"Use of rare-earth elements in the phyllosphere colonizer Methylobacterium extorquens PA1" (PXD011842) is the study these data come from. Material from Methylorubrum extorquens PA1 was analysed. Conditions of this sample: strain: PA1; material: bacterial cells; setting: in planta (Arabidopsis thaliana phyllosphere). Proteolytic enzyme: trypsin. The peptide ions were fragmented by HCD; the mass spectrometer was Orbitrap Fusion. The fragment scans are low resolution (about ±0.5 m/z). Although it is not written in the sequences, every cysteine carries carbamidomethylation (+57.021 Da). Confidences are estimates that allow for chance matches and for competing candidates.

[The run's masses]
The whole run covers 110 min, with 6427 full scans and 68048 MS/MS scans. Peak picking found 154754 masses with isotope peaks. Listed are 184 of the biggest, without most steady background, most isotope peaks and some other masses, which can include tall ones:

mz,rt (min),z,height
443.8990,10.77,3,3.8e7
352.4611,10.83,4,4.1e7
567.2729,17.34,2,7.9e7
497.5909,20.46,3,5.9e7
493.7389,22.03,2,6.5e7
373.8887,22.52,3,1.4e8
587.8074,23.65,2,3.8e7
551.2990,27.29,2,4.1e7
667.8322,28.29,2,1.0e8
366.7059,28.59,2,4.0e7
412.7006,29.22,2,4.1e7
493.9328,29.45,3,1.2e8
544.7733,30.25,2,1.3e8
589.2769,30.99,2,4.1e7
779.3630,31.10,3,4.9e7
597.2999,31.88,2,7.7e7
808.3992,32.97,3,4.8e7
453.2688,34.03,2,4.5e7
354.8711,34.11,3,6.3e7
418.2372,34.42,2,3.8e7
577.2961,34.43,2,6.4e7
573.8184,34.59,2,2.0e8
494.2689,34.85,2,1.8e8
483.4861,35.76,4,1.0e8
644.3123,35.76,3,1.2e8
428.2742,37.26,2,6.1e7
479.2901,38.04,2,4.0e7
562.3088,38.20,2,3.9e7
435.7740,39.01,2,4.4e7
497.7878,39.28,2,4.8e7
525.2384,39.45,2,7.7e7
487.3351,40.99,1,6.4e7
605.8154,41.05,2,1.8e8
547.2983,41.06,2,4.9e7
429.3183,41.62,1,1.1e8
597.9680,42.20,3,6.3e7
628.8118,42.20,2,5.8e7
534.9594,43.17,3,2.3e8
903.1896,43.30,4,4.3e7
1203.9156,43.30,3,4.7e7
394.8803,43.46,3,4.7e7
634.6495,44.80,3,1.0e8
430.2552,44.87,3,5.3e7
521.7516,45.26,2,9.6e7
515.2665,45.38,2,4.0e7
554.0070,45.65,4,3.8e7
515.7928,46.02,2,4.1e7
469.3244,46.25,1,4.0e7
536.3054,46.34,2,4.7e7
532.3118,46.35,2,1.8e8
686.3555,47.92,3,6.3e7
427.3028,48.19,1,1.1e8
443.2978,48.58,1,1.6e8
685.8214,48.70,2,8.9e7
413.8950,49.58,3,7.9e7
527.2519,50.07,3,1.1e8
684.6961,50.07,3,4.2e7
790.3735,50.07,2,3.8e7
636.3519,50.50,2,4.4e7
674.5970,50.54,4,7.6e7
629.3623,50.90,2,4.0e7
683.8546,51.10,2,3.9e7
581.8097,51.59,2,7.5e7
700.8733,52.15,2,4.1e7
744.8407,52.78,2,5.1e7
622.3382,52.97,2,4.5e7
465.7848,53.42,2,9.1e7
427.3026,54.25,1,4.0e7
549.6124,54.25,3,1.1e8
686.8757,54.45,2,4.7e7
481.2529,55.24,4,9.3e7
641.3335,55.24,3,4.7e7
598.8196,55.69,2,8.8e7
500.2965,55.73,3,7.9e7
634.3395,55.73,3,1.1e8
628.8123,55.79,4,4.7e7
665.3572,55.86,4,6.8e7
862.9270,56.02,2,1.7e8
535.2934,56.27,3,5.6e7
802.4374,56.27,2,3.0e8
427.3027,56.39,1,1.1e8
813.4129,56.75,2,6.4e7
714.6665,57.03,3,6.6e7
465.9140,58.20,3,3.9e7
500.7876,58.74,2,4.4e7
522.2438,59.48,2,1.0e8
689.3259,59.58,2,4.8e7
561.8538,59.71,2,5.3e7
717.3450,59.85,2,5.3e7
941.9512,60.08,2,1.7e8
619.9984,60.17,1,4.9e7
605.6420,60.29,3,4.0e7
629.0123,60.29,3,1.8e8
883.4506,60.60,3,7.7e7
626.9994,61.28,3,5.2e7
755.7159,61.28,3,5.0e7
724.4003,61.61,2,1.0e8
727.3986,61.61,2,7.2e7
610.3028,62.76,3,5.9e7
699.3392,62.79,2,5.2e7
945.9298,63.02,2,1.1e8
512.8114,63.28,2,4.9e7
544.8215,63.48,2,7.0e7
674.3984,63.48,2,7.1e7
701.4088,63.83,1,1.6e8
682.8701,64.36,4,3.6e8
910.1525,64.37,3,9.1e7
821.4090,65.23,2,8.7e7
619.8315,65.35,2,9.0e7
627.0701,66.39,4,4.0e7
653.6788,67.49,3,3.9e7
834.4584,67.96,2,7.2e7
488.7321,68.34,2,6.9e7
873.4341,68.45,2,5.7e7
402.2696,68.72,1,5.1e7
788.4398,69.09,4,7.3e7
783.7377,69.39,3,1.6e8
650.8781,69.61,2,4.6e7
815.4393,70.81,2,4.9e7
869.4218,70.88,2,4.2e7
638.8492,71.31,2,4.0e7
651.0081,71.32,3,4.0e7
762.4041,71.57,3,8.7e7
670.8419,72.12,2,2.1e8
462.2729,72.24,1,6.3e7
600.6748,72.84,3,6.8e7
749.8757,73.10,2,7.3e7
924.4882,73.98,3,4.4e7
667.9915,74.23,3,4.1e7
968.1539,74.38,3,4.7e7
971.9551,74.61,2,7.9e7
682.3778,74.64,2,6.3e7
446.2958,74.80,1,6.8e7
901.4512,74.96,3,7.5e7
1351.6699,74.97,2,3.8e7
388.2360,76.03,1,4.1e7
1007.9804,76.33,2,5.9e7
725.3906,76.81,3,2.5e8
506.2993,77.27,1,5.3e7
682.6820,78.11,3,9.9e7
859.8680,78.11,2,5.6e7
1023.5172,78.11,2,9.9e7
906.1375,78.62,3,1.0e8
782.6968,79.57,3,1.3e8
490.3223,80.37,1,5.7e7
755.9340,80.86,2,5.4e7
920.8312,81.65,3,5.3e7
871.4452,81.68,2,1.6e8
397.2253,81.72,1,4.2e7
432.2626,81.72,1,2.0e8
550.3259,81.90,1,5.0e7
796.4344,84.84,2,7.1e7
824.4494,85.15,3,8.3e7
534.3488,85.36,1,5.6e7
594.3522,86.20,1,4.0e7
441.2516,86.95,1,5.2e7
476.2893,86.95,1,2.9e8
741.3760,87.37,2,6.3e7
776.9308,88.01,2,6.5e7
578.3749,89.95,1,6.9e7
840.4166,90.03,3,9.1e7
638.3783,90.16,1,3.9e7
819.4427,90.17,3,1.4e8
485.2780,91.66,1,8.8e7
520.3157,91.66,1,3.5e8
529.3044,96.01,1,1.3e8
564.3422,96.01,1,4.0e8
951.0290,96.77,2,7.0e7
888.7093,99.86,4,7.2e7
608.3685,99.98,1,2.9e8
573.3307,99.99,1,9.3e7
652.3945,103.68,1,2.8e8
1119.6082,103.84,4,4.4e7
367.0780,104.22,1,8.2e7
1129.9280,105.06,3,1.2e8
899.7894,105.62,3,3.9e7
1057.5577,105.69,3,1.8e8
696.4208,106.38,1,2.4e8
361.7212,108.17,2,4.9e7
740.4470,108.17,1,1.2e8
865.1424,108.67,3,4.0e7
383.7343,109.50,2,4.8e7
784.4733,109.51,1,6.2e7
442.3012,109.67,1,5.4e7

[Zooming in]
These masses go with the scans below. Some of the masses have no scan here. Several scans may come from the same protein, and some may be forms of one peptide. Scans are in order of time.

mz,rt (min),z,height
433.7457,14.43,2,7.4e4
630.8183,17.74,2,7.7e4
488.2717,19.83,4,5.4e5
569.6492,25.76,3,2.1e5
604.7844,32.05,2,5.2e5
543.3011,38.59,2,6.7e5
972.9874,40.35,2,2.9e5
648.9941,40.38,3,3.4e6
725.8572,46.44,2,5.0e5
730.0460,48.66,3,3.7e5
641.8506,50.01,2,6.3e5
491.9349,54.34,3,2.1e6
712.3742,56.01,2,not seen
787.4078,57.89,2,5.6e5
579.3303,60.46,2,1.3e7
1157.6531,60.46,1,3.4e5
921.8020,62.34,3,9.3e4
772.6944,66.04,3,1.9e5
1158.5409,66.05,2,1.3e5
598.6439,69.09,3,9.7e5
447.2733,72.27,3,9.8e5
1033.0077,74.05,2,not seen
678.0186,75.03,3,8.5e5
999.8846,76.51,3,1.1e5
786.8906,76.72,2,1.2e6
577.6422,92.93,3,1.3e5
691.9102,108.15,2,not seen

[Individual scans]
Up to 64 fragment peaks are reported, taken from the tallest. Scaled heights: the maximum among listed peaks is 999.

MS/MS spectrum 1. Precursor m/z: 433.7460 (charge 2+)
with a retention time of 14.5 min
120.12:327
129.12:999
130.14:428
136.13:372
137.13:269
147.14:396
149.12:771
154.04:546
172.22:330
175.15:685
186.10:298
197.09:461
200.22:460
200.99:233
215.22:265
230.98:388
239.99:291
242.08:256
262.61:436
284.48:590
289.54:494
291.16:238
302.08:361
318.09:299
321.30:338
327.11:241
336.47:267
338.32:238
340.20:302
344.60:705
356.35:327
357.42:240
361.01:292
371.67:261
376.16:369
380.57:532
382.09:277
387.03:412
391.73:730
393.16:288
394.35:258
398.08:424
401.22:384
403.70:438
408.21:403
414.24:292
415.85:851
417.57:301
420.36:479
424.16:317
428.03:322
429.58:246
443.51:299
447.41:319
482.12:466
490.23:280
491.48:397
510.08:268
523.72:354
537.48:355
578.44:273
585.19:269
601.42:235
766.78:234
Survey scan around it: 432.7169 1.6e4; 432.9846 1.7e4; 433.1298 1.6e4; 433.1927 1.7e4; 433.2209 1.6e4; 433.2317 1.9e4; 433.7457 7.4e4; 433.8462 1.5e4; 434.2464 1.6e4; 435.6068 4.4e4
Leading candidate: unidentified

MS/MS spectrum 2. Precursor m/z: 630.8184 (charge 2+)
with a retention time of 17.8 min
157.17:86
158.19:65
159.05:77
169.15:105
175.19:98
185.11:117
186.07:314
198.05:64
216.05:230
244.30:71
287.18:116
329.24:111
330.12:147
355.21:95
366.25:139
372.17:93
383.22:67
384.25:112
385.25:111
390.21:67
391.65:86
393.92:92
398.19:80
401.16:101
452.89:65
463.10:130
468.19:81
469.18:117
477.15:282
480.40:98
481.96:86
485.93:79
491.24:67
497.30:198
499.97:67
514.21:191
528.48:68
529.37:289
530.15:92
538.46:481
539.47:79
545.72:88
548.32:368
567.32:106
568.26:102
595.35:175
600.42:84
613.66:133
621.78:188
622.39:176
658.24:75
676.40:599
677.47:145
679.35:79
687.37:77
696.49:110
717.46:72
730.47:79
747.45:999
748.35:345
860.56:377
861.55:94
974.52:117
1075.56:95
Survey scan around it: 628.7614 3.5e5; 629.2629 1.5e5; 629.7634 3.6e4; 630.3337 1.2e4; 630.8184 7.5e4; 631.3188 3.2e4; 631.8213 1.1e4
Leading candidate: ANTNLAQATNSR (almost certain)
Source protein: Efflux RND transporter periplasmic adaptor subunit (KEC54_21755, A0AAX3WEU9, Methylorubrum extorquens)
Fragment matches:
747.45	y7
676.40	y6
538.46	y10^2+
860.56	y8
548.32	y5
748.35	y7 isotope
186.07	b2
477.15	y4
497.30	b5-NH3
514.21	b5
621.78	parent-H2O^2+
595.35	y11^2+
677.47	y6 isotope
974.52	y9
287.18	b3
384.25	b4-NH3
567.32	b6-H2O
169.15	b2-NH3
401.16	b4
175.19	y1
1075.56	y10
861.55	y8 isotope
157.17	y1-H2O
730.47	y7-NH3
658.24	y6-H2O
244.30	y2-H2O
383.22	b4-H2O

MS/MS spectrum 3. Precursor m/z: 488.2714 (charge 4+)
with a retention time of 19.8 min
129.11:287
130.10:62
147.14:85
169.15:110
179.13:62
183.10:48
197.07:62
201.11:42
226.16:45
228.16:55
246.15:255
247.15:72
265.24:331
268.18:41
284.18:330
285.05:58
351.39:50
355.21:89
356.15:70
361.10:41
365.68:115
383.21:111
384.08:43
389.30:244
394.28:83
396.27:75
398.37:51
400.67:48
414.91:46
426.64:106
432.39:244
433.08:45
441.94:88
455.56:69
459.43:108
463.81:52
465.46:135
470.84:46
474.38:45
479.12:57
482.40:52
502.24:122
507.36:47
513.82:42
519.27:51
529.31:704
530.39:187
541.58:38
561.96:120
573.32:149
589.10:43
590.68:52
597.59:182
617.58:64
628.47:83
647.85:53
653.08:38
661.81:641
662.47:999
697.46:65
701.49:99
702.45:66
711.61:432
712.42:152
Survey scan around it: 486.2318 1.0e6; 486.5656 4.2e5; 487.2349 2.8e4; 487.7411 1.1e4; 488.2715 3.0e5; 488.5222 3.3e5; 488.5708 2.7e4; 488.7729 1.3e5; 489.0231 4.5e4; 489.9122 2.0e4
Leading candidate: SREEAKPKPVAEVPADVK (almost certain)
Source protein: Large-conductance mechanosensitive channel (mscL, A9W5W6, Methylorubrum extorquens)
Fragment matches:
529.31	y5
661.81	b12^2+
711.61	b13^2+
265.24	y5^2+
129.11	y1-H2O
246.15	y2
432.39	y4
530.39	y5 isotope
597.59	b11^2+
573.32	b5
502.24	b4
561.96	b10^2+
701.49	b6
355.21	b3-H2O
441.94	b12^3+
147.14	y1
628.47	y6
228.16	y2-H2O
226.16	b2-H2O

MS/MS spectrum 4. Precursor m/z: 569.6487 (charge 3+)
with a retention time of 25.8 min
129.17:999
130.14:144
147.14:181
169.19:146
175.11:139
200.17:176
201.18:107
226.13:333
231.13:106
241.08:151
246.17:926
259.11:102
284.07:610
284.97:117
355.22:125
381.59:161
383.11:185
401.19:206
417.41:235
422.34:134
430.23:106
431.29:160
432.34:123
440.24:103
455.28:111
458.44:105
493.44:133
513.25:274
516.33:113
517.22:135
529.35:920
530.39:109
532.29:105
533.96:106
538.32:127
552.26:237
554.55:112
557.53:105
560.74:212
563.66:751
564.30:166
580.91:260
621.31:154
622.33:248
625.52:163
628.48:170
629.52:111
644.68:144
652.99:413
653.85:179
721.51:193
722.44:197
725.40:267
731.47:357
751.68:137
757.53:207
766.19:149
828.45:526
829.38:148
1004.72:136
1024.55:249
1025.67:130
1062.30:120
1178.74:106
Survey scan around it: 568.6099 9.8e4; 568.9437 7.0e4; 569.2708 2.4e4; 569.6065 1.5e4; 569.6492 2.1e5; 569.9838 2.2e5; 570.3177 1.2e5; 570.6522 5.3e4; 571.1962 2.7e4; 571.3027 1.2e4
Relative to scan 3, this peptide measures about 243.13 Da lighter. Recurring here: that scan's y1, y2, y5 and y6. Shifted by that mass: scan 3's b4 to 259.11 (b2 here).
Leading candidate: EEAKPKPVAEVPADVK (almost certain)
Source protein: Large-conductance mechanosensitive channel (mscL, A9W5W6, Methylorubrum extorquens)
Fragment matches:
129.17	y1-H2O
246.17	y2
529.35	y5
563.66	parent-H2O^3+
828.45	y8
731.47	b14^2+
725.40	y14^2+
580.91	b11-H2O^2+
1024.55	y10
757.53	y7
722.44	b14-H2O^2+
147.14	y1
628.48	y6
625.52	y12^2+
431.29	b8-H2O^2+
241.08	b2-H2O
829.38	y8 isotope
1025.67	y10 isotope
530.39	y5 isotope
1178.74	b11
231.13	a2
430.23	a4
440.24	b4-H2O or b8^2+
259.11	b2

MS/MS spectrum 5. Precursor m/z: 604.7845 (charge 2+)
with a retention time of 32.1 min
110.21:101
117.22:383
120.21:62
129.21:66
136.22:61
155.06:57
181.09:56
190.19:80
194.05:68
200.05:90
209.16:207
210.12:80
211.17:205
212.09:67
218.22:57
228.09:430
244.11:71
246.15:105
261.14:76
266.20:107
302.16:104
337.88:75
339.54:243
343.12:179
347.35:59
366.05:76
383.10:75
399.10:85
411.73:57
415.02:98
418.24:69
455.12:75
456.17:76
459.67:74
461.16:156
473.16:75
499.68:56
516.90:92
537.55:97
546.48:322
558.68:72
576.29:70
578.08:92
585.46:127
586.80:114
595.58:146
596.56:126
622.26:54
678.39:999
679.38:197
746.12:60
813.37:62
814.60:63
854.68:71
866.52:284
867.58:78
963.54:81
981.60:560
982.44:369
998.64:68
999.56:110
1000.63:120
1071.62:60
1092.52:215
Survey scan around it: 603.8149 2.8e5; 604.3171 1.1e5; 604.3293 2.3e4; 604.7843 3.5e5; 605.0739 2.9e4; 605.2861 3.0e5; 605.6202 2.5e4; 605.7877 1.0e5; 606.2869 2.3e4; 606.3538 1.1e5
Leading candidate: VQDGMPYAEAK (almost certain)
Source protein: Large-conductance mechanosensitive channel (mscL, A9W5W6, Methylorubrum extorquens)
Fragment matches:
678.39	y6
981.60	y9
228.09	b2
982.44	y9 isotope
546.48	y10-H2O^2+
866.52	y8
1092.52	y10-NH3
211.17	b2-NH3
679.38	y6 isotope
343.12	b3
595.58	parent-H2O^2+
200.05	a2 or y2-H2O
963.54	y9-H2O or a9
867.58	y8 isotope
383.10	b4-NH3
418.24	y4
129.21	y1-H2O
136.22	immonium Y
347.35	y3
218.22	y2

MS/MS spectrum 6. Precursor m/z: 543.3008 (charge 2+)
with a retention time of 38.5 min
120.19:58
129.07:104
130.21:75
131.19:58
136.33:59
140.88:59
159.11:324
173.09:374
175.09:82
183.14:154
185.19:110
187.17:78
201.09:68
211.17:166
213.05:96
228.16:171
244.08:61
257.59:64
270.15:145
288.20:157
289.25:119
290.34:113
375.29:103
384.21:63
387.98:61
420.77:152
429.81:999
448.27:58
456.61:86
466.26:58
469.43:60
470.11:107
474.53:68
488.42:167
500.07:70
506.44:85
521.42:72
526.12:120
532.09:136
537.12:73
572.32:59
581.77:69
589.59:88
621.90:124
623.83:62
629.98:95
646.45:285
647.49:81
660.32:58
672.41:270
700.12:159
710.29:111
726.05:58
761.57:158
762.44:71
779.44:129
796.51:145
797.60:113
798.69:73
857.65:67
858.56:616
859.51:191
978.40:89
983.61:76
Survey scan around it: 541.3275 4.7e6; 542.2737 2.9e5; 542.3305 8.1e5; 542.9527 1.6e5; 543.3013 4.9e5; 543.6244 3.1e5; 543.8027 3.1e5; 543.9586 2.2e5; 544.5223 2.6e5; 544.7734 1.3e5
Leading candidate: LNPDGTLTVR (almost certain)
Source protein: Xanthine dehydrogenase (BK022_16680, A0A1S1P3K5, Methylorubrum extorquens)
Fragment matches:
429.81	y8^2+
858.56	y8
646.45	y6
859.51	y8 isotope
228.16	b2
488.42	y4
211.17	b2-NH3
761.57	y7
375.29	y3
589.59	y5
175.09	y1
647.49	y6 isotope
762.44	y7 isotope

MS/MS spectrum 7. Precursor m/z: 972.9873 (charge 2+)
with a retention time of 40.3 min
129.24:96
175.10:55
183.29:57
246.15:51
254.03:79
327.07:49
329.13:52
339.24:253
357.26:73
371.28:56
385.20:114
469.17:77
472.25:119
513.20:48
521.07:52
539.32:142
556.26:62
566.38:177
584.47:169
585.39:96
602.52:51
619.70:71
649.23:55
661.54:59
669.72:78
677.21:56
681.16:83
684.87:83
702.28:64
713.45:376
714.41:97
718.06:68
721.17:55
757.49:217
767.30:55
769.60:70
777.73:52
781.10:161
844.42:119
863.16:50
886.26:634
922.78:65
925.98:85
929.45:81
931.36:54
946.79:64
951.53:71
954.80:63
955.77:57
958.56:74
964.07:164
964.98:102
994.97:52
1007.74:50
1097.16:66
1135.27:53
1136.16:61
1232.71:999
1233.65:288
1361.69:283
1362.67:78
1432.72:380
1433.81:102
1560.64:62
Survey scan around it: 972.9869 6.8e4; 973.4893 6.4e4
Leading candidate: SSPLKAEPSGFSPTSPEAR (almost certain)
Source protein: S49 family peptidase (BK022_08455, A0A1S1P7E6, Methylorubrum extorquens)
Fragment matches:
1232.71	y12
886.26	y17^2+ or b18^2+
1432.72	y14
713.45	b7
1233.65	y12 isotope
1361.69	y13
757.49	y7
566.38	b6-H2O
584.47	b6
964.07	parent-H2O^2+
781.10	y15^2+
844.42	y8
472.25	y4
385.20	b4
1433.81	y14 isotope
714.41	b7 isotope
684.87	b14-H2O^2+
929.45	y18^2+
254.03	b3-H2O
1362.67	y13 isotope
246.15	y2

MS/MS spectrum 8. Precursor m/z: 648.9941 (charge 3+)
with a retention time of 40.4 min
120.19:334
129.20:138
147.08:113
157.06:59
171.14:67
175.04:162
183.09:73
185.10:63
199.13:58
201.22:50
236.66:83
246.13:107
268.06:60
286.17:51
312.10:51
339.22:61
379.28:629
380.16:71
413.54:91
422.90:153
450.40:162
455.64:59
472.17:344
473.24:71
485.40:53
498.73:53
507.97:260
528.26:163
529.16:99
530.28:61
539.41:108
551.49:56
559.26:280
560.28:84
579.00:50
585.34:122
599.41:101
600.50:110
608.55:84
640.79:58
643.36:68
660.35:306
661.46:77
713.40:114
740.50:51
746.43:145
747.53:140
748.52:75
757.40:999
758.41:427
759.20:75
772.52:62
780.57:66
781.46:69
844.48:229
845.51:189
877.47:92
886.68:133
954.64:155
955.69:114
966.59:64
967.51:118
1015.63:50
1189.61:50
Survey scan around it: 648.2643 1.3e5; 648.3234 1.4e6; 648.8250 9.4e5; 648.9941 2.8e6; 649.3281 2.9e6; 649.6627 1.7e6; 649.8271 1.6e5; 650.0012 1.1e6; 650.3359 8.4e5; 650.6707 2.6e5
The same neutral mass as scan 7, at another charge and at about the same time. The peaks in common include that scan's b7, y2, y4, y7 and y8.
Leading candidate: SSPLKAEPSGFSPTSPEAR (almost certain)
Source protein: S49 family peptidase (BK022_08455, A0A1S1P7E6, Methylorubrum extorquens)
Fragment matches:
757.40	y7
379.28	y7^2+
758.41	y7 isotope
472.17	y4
120.19	immonium F
660.35	y6
559.26	y5
844.48	y8
175.04	b2 or y1
954.64	b10
422.90	y8^2+
955.69	b10 isotope
713.40	b7
147.08	a2
246.13	y2
560.28	y5 isotope
236.66	y4^2+
661.46	y6 isotope
473.24	y4 isotope
551.49	b11^2+

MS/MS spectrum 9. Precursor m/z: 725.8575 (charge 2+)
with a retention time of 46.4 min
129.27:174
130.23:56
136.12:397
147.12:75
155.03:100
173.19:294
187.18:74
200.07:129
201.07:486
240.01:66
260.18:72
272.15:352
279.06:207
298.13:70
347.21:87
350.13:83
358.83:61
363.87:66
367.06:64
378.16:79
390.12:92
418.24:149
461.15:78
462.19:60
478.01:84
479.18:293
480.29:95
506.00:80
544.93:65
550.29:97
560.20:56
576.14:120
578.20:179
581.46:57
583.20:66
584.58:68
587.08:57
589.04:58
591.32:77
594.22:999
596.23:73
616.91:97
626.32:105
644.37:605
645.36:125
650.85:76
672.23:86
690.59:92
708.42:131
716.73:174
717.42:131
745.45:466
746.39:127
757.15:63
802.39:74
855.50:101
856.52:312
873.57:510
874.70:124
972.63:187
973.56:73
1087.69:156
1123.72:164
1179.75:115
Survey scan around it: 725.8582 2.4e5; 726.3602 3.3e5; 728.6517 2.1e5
Leading candidate: AEYDVQTPEASLK (almost certain)
Source protein: Xanthine dehydrogenase (BK022_16680, A0A1S1P3K5, Methylorubrum extorquens)
Fragment matches:
644.37	y6
873.57	y8
201.07	b2
745.45	y7
136.12	immonium Y
173.19	a2
479.18	b4
972.63	y9
578.20	b5
716.73	parent-H2O^2+
1087.69	y10
418.24	y4
746.39	y7 isotope
645.36	y6 isotope
874.70	y8 isotope
855.50	y8-H2O
616.91	y11-H2O^2+
550.29	a5
480.29	b4 isotope
690.59	y12^2+
347.21	y3
478.01	y9-H2O^2+
461.15	b4-H2O
147.12	y1
973.56	y9 isotope
260.18	y2
560.20	b5-H2O

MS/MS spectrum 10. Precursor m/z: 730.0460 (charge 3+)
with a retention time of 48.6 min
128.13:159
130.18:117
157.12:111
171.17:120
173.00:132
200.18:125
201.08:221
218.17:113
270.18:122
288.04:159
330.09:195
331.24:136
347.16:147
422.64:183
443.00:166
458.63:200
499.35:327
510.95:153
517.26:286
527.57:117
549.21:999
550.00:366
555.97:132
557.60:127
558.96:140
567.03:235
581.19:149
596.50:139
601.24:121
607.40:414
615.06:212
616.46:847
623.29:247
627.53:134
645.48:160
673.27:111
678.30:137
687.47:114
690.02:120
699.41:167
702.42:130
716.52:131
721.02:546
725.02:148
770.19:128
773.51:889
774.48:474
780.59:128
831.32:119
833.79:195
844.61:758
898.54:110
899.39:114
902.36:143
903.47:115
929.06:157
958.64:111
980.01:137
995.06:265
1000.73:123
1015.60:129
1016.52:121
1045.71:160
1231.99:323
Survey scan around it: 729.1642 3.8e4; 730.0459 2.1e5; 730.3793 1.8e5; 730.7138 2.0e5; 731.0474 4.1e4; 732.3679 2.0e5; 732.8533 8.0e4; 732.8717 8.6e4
Leading candidate: VTSGNRSEALTDLAGAQGIEAK (almost certain)
Source protein: Xanthine dehydrogenase (BK022_16680, A0A1S1P3K5, Methylorubrum extorquens)
Fragment matches:
773.51	y8
616.46	b12^2+
844.61	y9
774.48	y8 isotope
607.40	b12-H2O^2+
499.35	y5-H2O or b10-H2O^2+
517.26	y5
699.41	y7-NH3 or b14-H2O^2+
645.48	y6
347.16	y3
902.36	b9
558.96	b11^2+
627.53	y6-H2O
716.52	y7
702.42	b7
1015.60	b10
200.18	y2-H2O
270.18	b3-H2O
831.32	b8
130.18	y1-NH3
218.17	y2
673.27	b13^2+

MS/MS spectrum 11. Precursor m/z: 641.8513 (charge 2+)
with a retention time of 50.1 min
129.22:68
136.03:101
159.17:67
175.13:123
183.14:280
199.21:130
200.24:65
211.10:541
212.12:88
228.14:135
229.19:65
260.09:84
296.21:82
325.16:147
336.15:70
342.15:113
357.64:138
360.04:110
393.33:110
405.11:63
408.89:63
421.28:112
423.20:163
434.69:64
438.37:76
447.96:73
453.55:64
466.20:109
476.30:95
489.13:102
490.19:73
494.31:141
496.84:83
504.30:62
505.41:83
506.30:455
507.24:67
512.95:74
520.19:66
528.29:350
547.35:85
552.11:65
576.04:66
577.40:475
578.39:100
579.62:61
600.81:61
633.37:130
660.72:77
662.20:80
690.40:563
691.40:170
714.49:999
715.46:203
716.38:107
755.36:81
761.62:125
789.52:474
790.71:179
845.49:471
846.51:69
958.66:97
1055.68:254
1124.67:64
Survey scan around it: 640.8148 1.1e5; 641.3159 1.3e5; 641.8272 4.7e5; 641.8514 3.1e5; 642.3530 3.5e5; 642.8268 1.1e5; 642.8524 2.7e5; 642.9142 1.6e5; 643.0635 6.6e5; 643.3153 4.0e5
Leading candidate: LNPLMPSQAGVR (highly likely)
Source protein: Xanthine dehydrogenase (BK022_16680, A0A1S1P3K5, Methylorubrum extorquens)
Fragment matches:
714.49	y7
211.10	b2-NH3
845.49	y8
528.29	y10^2+
1055.68	y10
715.46	y7 isotope
423.20	y8^2+
325.16	b3
357.64	y7^2+
228.14	b2
175.13	y1
421.28	b4-NH3
958.66	y9
438.37	b4
846.51	y8 isotope

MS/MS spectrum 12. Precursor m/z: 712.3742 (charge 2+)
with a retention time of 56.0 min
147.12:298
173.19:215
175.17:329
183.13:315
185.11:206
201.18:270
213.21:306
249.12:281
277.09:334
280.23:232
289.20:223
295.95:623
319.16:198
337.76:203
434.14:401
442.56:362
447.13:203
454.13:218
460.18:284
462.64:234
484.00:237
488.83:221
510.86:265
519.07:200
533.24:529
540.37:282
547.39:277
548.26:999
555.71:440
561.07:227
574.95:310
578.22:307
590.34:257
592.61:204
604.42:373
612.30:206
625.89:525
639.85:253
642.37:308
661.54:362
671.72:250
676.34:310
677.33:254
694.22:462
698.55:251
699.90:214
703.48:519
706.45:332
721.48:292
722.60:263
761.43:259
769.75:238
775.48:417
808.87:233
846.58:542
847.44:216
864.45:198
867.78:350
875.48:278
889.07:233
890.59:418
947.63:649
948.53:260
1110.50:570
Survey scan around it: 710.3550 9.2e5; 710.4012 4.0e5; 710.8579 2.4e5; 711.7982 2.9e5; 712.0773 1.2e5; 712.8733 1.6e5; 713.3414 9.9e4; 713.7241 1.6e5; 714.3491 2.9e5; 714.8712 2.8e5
Leading candidate: VTLYTANQMLNR (almost certain)
Source protein: Xanthine dehydrogenase (BK022_16680, A0A1S1P3K5, Methylorubrum extorquens)
Fragment matches:
947.63	y8
1110.50	y9
846.58	y7
533.24	y4
703.48	parent-H2O^2+
555.71	y9^2+
775.48	y6
661.54	y5
175.17	y1
183.13	b2-H2O
578.22	b5
201.18	b2
948.53	y8 isotope
289.20	y2
847.44	y7 isotope
173.19	a2
612.30	y10^2+

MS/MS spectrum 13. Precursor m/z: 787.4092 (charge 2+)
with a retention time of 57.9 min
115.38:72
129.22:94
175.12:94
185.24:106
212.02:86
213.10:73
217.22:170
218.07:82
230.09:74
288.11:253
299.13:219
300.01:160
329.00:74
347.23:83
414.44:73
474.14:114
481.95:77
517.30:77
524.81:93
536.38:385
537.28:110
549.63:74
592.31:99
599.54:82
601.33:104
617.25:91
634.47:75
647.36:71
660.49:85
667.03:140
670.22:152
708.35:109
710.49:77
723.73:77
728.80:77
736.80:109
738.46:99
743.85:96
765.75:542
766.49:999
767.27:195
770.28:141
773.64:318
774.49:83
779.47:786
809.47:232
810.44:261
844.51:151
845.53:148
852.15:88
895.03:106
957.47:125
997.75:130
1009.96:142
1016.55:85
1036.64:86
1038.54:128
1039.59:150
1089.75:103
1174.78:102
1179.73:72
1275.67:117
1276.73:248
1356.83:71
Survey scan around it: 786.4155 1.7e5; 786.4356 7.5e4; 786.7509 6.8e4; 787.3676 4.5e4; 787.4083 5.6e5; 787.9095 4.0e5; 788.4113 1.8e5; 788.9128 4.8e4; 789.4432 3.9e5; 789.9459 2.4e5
Against scan 10, this peptide measures about 614.31 Da lighter. Recurring here: scan 10's y3, y5, y8 and y9. Shifted by that mass: scan 10's b8 to 217.22 (b2 here), b9 to 288.11 (b3 here).
Leading candidate: SEALTDLAGAQGIEAK (almost certain)
Source protein: Xanthine dehydrogenase (BK022_16680, A0A1S1P3K5, Methylorubrum extorquens)
Fragment matches:
773.64	y8
288.11	b3
217.22	b2
844.51	y9
1039.59	b11-H2O
957.47	y10
743.85	y15^2+
129.22	y1-H2O
617.25	b6
347.23	y3
774.49	y8 isotope
517.30	y5
1356.83	b14

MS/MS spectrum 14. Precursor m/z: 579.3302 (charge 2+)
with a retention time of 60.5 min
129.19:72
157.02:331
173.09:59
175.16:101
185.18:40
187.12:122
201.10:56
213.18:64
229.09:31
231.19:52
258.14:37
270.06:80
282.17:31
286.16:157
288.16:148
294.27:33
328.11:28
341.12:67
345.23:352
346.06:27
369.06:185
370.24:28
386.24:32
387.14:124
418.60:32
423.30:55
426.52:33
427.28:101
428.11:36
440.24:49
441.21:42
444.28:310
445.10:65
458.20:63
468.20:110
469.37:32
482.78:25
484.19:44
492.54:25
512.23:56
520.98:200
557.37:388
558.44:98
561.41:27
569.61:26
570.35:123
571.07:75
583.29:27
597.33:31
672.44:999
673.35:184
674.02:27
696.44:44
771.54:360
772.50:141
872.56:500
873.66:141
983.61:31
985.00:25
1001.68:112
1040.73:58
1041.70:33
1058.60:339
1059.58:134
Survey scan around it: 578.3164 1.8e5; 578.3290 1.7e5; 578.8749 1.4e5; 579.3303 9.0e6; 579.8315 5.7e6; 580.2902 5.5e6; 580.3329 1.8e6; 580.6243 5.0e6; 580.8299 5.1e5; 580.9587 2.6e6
Leading candidate: VGESVEIVGIR (highly likely)
Fragment matches:
872.56	y8
557.37	y5
345.23	y3
1058.60	y10
157.02	b2
444.28	y4
520.98	y10-H2O^2+
286.16	b3
288.16	y2
873.66	y8 isotope
1059.58	y10 isotope
570.35	parent-H2O^2+
1001.68	y9
427.28	y4-NH3
175.16	y1
558.44	y5 isotope
129.19	a2
445.10	y4 isotope
696.44	b7-H2O
258.14	a3
428.11	y4-NH3 isotope
328.11	y3-NH3
583.29	b6-H2O

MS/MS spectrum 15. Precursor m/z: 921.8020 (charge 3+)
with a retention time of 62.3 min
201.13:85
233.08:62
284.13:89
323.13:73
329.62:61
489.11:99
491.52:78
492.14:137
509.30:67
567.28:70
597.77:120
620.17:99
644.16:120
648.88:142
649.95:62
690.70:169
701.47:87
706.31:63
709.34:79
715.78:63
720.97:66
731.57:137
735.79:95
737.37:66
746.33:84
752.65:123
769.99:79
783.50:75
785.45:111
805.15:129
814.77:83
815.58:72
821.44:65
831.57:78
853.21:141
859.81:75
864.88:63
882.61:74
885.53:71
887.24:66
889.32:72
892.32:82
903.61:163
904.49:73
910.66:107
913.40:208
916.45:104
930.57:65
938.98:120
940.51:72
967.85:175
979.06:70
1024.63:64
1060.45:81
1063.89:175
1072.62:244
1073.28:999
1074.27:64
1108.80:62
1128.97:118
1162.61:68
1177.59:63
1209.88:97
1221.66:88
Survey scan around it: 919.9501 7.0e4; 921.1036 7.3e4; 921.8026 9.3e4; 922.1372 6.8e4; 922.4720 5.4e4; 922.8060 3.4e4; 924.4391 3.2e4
Leading candidate: MDMNQPIGATPLDGKPDGLVGRPIDR (highly likely)
Source protein: Xanthine dehydrogenase (BK022_16680, A0A1S1P3K5, Methylorubrum extorquens)
Fragment matches:
1072.62	y21^2+
967.85	y19^2+ or b19-H2O^2+
690.70	y13^2+
903.61	y17^2+
853.21	y16^2+
492.14	b4
597.77	y11^2+
938.98	y18^2+
785.45	b15^2+
620.17	b5
940.51	b9-H2O
887.24	b8
1177.59	y11-NH3

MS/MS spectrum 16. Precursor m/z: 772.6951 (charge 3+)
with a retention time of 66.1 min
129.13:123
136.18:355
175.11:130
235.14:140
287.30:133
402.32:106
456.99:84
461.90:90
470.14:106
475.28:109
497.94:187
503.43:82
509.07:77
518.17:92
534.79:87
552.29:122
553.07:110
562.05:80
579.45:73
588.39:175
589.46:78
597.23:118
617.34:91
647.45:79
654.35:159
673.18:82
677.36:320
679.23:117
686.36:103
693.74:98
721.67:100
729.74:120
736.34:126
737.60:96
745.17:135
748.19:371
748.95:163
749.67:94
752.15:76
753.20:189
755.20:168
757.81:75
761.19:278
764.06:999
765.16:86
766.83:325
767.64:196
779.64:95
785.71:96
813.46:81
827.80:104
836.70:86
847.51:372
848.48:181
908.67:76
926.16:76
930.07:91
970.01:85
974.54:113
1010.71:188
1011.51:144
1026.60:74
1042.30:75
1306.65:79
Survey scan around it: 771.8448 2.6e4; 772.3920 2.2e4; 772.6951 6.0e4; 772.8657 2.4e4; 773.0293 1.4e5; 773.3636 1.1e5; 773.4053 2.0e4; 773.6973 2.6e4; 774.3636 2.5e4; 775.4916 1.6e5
Leading candidate: AAGSGGSFGAGSAGSALYVACDNLR (highly likely)
Source protein: Xanthine dehydrogenase (BK022_16680, A0A1S1P3K5, Methylorubrum extorquens)
Fragment matches:
847.51	y7
748.19	y6
136.18	immonium Y
766.83	parent-H2O^3+
677.36	y5
1010.71	y8
848.48	y7 isotope
588.39	b16-H2O^2+
287.30	b4
175.11	y1
597.23	b16^2+
402.32	y3
518.17	b14^2+
617.34	b8-H2O
562.05	b15^2+
1306.65	b17

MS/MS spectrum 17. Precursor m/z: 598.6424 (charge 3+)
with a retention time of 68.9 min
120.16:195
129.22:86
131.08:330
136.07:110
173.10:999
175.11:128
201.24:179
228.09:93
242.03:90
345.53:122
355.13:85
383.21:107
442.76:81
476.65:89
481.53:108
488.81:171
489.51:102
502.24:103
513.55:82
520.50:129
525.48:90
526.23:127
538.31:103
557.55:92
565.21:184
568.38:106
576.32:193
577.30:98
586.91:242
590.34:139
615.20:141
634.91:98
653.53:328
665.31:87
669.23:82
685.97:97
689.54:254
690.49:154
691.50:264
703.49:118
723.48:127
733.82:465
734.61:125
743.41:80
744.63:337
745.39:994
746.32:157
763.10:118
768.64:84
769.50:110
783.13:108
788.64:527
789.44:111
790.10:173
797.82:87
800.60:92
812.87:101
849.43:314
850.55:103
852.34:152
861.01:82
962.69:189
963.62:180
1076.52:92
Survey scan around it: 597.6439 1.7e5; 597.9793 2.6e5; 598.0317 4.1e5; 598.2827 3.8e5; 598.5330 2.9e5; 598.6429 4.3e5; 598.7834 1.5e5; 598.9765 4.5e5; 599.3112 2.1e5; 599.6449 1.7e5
Leading candidate: SIQQDFLICLEDGKK (almost certain)
Source protein: Transcriptional regulator, MucR family (Mchl_5240, B7KVR7, Methylorubrum extorquens)
Fragment matches:
173.10	a2
788.64	y13-H2O^2+
733.82	y12^2+
849.43	y7
689.54	y6
120.16	immonium F
576.32	y5
962.69	y8
201.24	b2
345.53	y6^2+
538.31	y9^2+
850.55	y7 isotope
489.51	y12^3+
577.30	y5 isotope
797.82	y13^2+
129.22	y1-H2O

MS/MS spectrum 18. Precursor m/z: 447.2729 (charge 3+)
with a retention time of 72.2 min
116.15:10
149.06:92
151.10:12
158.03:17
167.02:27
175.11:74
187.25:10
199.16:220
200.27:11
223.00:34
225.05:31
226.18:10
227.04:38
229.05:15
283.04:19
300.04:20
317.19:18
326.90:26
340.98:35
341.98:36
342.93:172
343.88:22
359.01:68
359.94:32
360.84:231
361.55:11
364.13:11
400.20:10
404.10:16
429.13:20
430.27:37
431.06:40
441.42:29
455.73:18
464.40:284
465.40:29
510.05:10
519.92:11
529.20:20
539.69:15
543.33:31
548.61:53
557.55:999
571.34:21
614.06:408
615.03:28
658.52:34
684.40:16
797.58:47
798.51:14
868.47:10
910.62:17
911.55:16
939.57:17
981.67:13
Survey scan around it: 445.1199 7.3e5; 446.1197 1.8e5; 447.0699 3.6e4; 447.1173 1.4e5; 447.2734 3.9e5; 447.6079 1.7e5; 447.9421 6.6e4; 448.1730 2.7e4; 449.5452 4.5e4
Leading candidate: LLGEIRDLLAAR (almost certain)
Source protein: Large-conductance mechanosensitive channel (mscL, A9W5W6, Methylorubrum extorquens)
Fragment matches:
557.55	y10^2+
614.06	y11^2+
464.40	y8^2+
199.16	a2
175.11	y1
797.58	b7
227.04	b2
430.27	y4
341.98	b6^2+
658.52	y6
543.33	y5
441.42	parent-H2O^3+
798.51	b7 isotope

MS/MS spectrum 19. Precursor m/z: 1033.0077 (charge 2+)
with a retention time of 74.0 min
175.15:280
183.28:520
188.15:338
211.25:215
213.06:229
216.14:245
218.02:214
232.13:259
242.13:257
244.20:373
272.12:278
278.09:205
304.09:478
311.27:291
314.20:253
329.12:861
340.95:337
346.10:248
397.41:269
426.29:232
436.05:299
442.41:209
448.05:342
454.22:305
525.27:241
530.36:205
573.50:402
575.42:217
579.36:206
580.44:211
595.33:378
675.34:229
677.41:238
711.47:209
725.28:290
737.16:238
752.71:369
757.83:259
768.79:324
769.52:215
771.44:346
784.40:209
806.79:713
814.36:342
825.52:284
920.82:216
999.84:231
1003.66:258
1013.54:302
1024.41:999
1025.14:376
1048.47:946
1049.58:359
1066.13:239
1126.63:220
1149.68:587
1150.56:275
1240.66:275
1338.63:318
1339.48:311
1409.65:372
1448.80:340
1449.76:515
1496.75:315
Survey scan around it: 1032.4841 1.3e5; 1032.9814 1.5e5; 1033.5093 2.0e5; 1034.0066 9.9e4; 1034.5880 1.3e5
Leading candidate: QSLLQSAGMTPEGAVFSEGR (highly likely)
Source protein: Xanthine dehydrogenase (BK022_16680, A0A1S1P3K5, Methylorubrum extorquens)
Fragment matches:
1024.41	parent-H2O^2+
1048.47	y10
329.12	b3
1149.68	y11
595.33	y5
1049.58	y10 isotope
448.05	y4
188.15	a2
311.27	b3-H2O
175.15	y1
1150.56	y11 isotope
232.13	y2
216.14	b2
677.41	y6-NH3
575.42	y11^2+
442.41	b4
711.47	b7-NH3

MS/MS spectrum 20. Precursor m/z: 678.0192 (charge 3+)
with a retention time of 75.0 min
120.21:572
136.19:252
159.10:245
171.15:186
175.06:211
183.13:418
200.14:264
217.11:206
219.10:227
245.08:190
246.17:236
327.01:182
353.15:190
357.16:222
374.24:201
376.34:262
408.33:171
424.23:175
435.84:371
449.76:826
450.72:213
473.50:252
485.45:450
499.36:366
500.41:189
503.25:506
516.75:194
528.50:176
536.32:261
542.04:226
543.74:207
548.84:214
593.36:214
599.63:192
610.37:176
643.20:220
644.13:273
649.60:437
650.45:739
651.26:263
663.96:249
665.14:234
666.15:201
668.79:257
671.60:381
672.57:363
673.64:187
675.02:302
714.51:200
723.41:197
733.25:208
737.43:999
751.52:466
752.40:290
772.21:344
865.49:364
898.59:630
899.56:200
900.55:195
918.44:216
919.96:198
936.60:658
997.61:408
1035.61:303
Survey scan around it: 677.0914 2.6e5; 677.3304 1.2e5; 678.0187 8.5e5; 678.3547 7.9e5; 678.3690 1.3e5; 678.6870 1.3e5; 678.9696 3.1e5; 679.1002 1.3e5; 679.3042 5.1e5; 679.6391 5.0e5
Leading candidate: FHGQPIAFVVAQSFEQAR (almost certain)
Source protein: Xanthine dehydrogenase (BK022_16680, A0A1S1P3K5, Methylorubrum extorquens)
Fragment matches:
737.43	y6
449.76	b8^2+
650.45	y5
936.60	y8
898.59	b8
120.21	immonium F
503.25	y4
751.52	b7
997.61	b9
499.36	b9^2+
865.49	y7
1035.61	y9
752.40	b7 isotope
651.26	y5 isotope
376.34	b7^2+
246.17	y2
548.84	b10^2+
175.06	y1
374.24	y3
899.56	b8 isotope

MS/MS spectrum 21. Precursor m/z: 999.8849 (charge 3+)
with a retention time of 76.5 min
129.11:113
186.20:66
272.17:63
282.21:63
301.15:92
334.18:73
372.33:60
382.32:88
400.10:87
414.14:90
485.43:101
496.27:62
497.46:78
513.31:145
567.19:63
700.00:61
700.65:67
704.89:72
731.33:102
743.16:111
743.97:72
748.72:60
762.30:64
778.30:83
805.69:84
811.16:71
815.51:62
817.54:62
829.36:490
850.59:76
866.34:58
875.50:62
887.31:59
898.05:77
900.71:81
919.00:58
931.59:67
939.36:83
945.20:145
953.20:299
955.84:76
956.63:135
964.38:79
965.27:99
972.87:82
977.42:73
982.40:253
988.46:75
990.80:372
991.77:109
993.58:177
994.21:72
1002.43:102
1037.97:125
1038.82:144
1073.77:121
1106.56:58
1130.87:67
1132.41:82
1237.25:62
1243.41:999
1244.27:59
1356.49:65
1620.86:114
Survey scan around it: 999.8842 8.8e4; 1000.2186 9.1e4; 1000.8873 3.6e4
Leading candidate: ISVNVPQNAAVGVQPGIAAQIKVPQMPDR (highly likely)
Source protein: Efflux RND transporter periplasmic adaptor subunit (KEC54_21755, A0AAX3WEU9, Methylorubrum extorquens)
Fragment matches:
1243.41	y24^2+
829.36	y24^3+
953.20	y18^2+
993.58	y19-H2O^2+
513.31	b5
1037.97	y20^2+
1073.77	y21^2+
1620.86	y15
743.16	y6
1002.43	y19^2+
414.14	b4
977.42	b10-NH3
811.16	y15^2+
1130.87	y22^2+
762.30	y14^2+
282.21	b3-H2O
496.27	b5-NH3
372.33	y6^2+

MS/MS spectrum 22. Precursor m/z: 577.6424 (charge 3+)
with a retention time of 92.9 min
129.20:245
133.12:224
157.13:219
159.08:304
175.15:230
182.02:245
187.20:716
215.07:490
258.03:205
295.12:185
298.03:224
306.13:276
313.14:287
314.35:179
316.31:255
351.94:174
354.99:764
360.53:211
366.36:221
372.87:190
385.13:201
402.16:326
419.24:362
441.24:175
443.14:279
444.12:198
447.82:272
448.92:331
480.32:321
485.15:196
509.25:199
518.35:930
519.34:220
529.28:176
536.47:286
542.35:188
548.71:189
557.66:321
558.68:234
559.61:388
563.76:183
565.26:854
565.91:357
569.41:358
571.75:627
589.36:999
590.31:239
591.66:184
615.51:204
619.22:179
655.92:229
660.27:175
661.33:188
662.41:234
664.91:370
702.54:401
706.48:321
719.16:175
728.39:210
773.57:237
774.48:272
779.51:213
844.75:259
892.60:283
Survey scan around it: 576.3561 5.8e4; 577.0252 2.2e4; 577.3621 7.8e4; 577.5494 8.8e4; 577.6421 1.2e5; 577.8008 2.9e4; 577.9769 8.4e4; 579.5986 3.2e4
Leading candidate: DVTSPGGTTAAALAVLMR (almost certain)
Source protein: Pyrroline-5-carboxylate reductase (proC, A0AAX3WC11, Methylorubrum extorquens)
Fragment matches:
589.36	y5
518.35	y4
187.20	a2
215.07	b2
702.54	y6
559.61	y11^2+
664.91	y14^2+
419.24	y3
306.13	y2
590.31	y5 isotope
773.57	y7
175.15	y1
519.34	y4 isotope
157.13	y1-H2O
529.28	a6
351.94	y6^2+

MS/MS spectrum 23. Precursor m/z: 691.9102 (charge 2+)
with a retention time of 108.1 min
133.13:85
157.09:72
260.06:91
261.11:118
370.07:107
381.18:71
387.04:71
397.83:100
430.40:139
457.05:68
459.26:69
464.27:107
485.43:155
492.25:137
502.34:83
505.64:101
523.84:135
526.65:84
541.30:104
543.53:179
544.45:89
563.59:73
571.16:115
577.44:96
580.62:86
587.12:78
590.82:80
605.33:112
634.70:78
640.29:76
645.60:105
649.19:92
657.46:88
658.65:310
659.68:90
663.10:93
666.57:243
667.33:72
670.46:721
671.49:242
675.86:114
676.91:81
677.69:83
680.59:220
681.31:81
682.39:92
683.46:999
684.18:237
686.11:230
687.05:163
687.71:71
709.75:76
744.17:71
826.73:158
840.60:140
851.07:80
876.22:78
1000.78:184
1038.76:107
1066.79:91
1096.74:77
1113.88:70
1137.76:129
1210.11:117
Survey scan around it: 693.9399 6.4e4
Relative to scan 18, this peptide measures about 43.01 Da heavier. Shared peaks include scan 18's y4, y5 and y6. Shifted by that mass: that scan's b7 to 840.60.
Leading candidate: [Carbamyl]-LLGEIRDLLAAR (highly likely)
Source protein: Large-conductance mechanosensitive channel (mscL, A9W5W6, Methylorubrum extorquens)
Fragment matches:
658.65	y6
543.53	y5
840.60	b7
430.40	y4
1137.76	b10
1038.76	y9-H2O or a9
1066.79	b9
659.68	y6 isotope
1096.74	y10-NH3
1113.88	y10

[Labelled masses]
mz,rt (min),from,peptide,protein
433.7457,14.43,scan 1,no label,-
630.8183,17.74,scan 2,ANTNLAQATNSR,Efflux RND transporter periplasmic adaptor subunit (A0AAX3WEU9)
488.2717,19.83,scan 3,SREEAKPKPVAEVPADVK,mscL
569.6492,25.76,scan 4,EEAKPKPVAEVPADVK,mscL
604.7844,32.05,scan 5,VQDGMPYAEAK,mscL
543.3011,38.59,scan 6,LNPDGTLTVR,Xanthine dehydrogenase (A0A1S1P3K5)
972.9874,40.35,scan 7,SSPLKAEPSGFSPTSPEAR,S49 family peptidase (A0A1S1P7E6)
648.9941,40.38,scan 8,SSPLKAEPSGFSPTSPEAR,S49 family peptidase (A0A1S1P7E6)
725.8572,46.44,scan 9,AEYDVQTPEASLK,Xanthine dehydrogenase (A0A1S1P3K5)
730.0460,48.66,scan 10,VTSGNRSEALTDLAGAQGIEAK,Xanthine dehydrogenase (A0A1S1P3K5)
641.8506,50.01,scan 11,LNPLMPSQAGVR,Xanthine dehydrogenase (A0A1S1P3K5)
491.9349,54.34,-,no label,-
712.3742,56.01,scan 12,VTLYTANQMLNR,Xanthine dehydrogenase (A0A1S1P3K5)
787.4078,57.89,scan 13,SEALTDLAGAQGIEAK,Xanthine dehydrogenase (A0A1S1P3K5)
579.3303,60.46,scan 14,VGESVEIVGIR,-
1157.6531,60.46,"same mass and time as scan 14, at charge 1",VGESVEIVGIR,-
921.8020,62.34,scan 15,MDMNQPIGATPLDGKPDGLVGRPIDR,Xanthine dehydrogenase (A0A1S1P3K5)
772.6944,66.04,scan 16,AAGSGGSFGAGSAGSALYVACDNLR,Xanthine dehydrogenase (A0A1S1P3K5)
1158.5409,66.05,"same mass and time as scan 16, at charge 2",AAGSGGSFGAGSAGSALYVACDNLR,Xanthine dehydrogenase (A0A1S1P3K5)
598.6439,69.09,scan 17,SIQQDFLICLEDGKK,"Transcriptional regulator, MucR family (B7KVR7)"
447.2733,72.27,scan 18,LLGEIRDLLAAR,mscL
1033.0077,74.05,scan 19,QSLLQSAGMTPEGAVFSEGR,Xanthine dehydrogenase (A0A1S1P3K5)
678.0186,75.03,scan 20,FHGQPIAFVVAQSFEQAR,Xanthine dehydrogenase (A0A1S1P3K5)
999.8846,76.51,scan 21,ISVNVPQNAAVGVQPGIAAQIKVPQMPDR,Efflux RND transporter periplasmic adaptor subunit (A0AAX3WEU9)
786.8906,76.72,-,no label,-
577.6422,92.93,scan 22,DVTSPGGTTAAALAVLMR,proC
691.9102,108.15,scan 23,[Carbamyl]-LLGEIRDLLAAR,mscL

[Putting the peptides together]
- Scans 2 and 21: 2 peptides of Efflux RND transporter periplasmic adaptor subunit (KEC54_21755, A0AAX3WEU9, Methylorubrum extorquens). These scans cover residues 162-173 and 275-303 of its 438 residues.
- Scans 3, 4, 5, 18 and 23: 4 peptides of Large-conductance mechanosensitive channel (mscL, A9W5W6, Methylorubrum extorquens). These scans cover residues 63-73 and 110-139 of its 141 residues.
- Scans 6, 9, 10, 11, 12, 13, 15, 16, 19 and 20: 10 peptides of Xanthine dehydrogenase (BK022_16680, A0A1S1P3K5, Methylorubrum extorquens). These scans cover residues 1-26, 108-125, 133-145, 211-222, 447-468 and 509-575 of its 745 residues.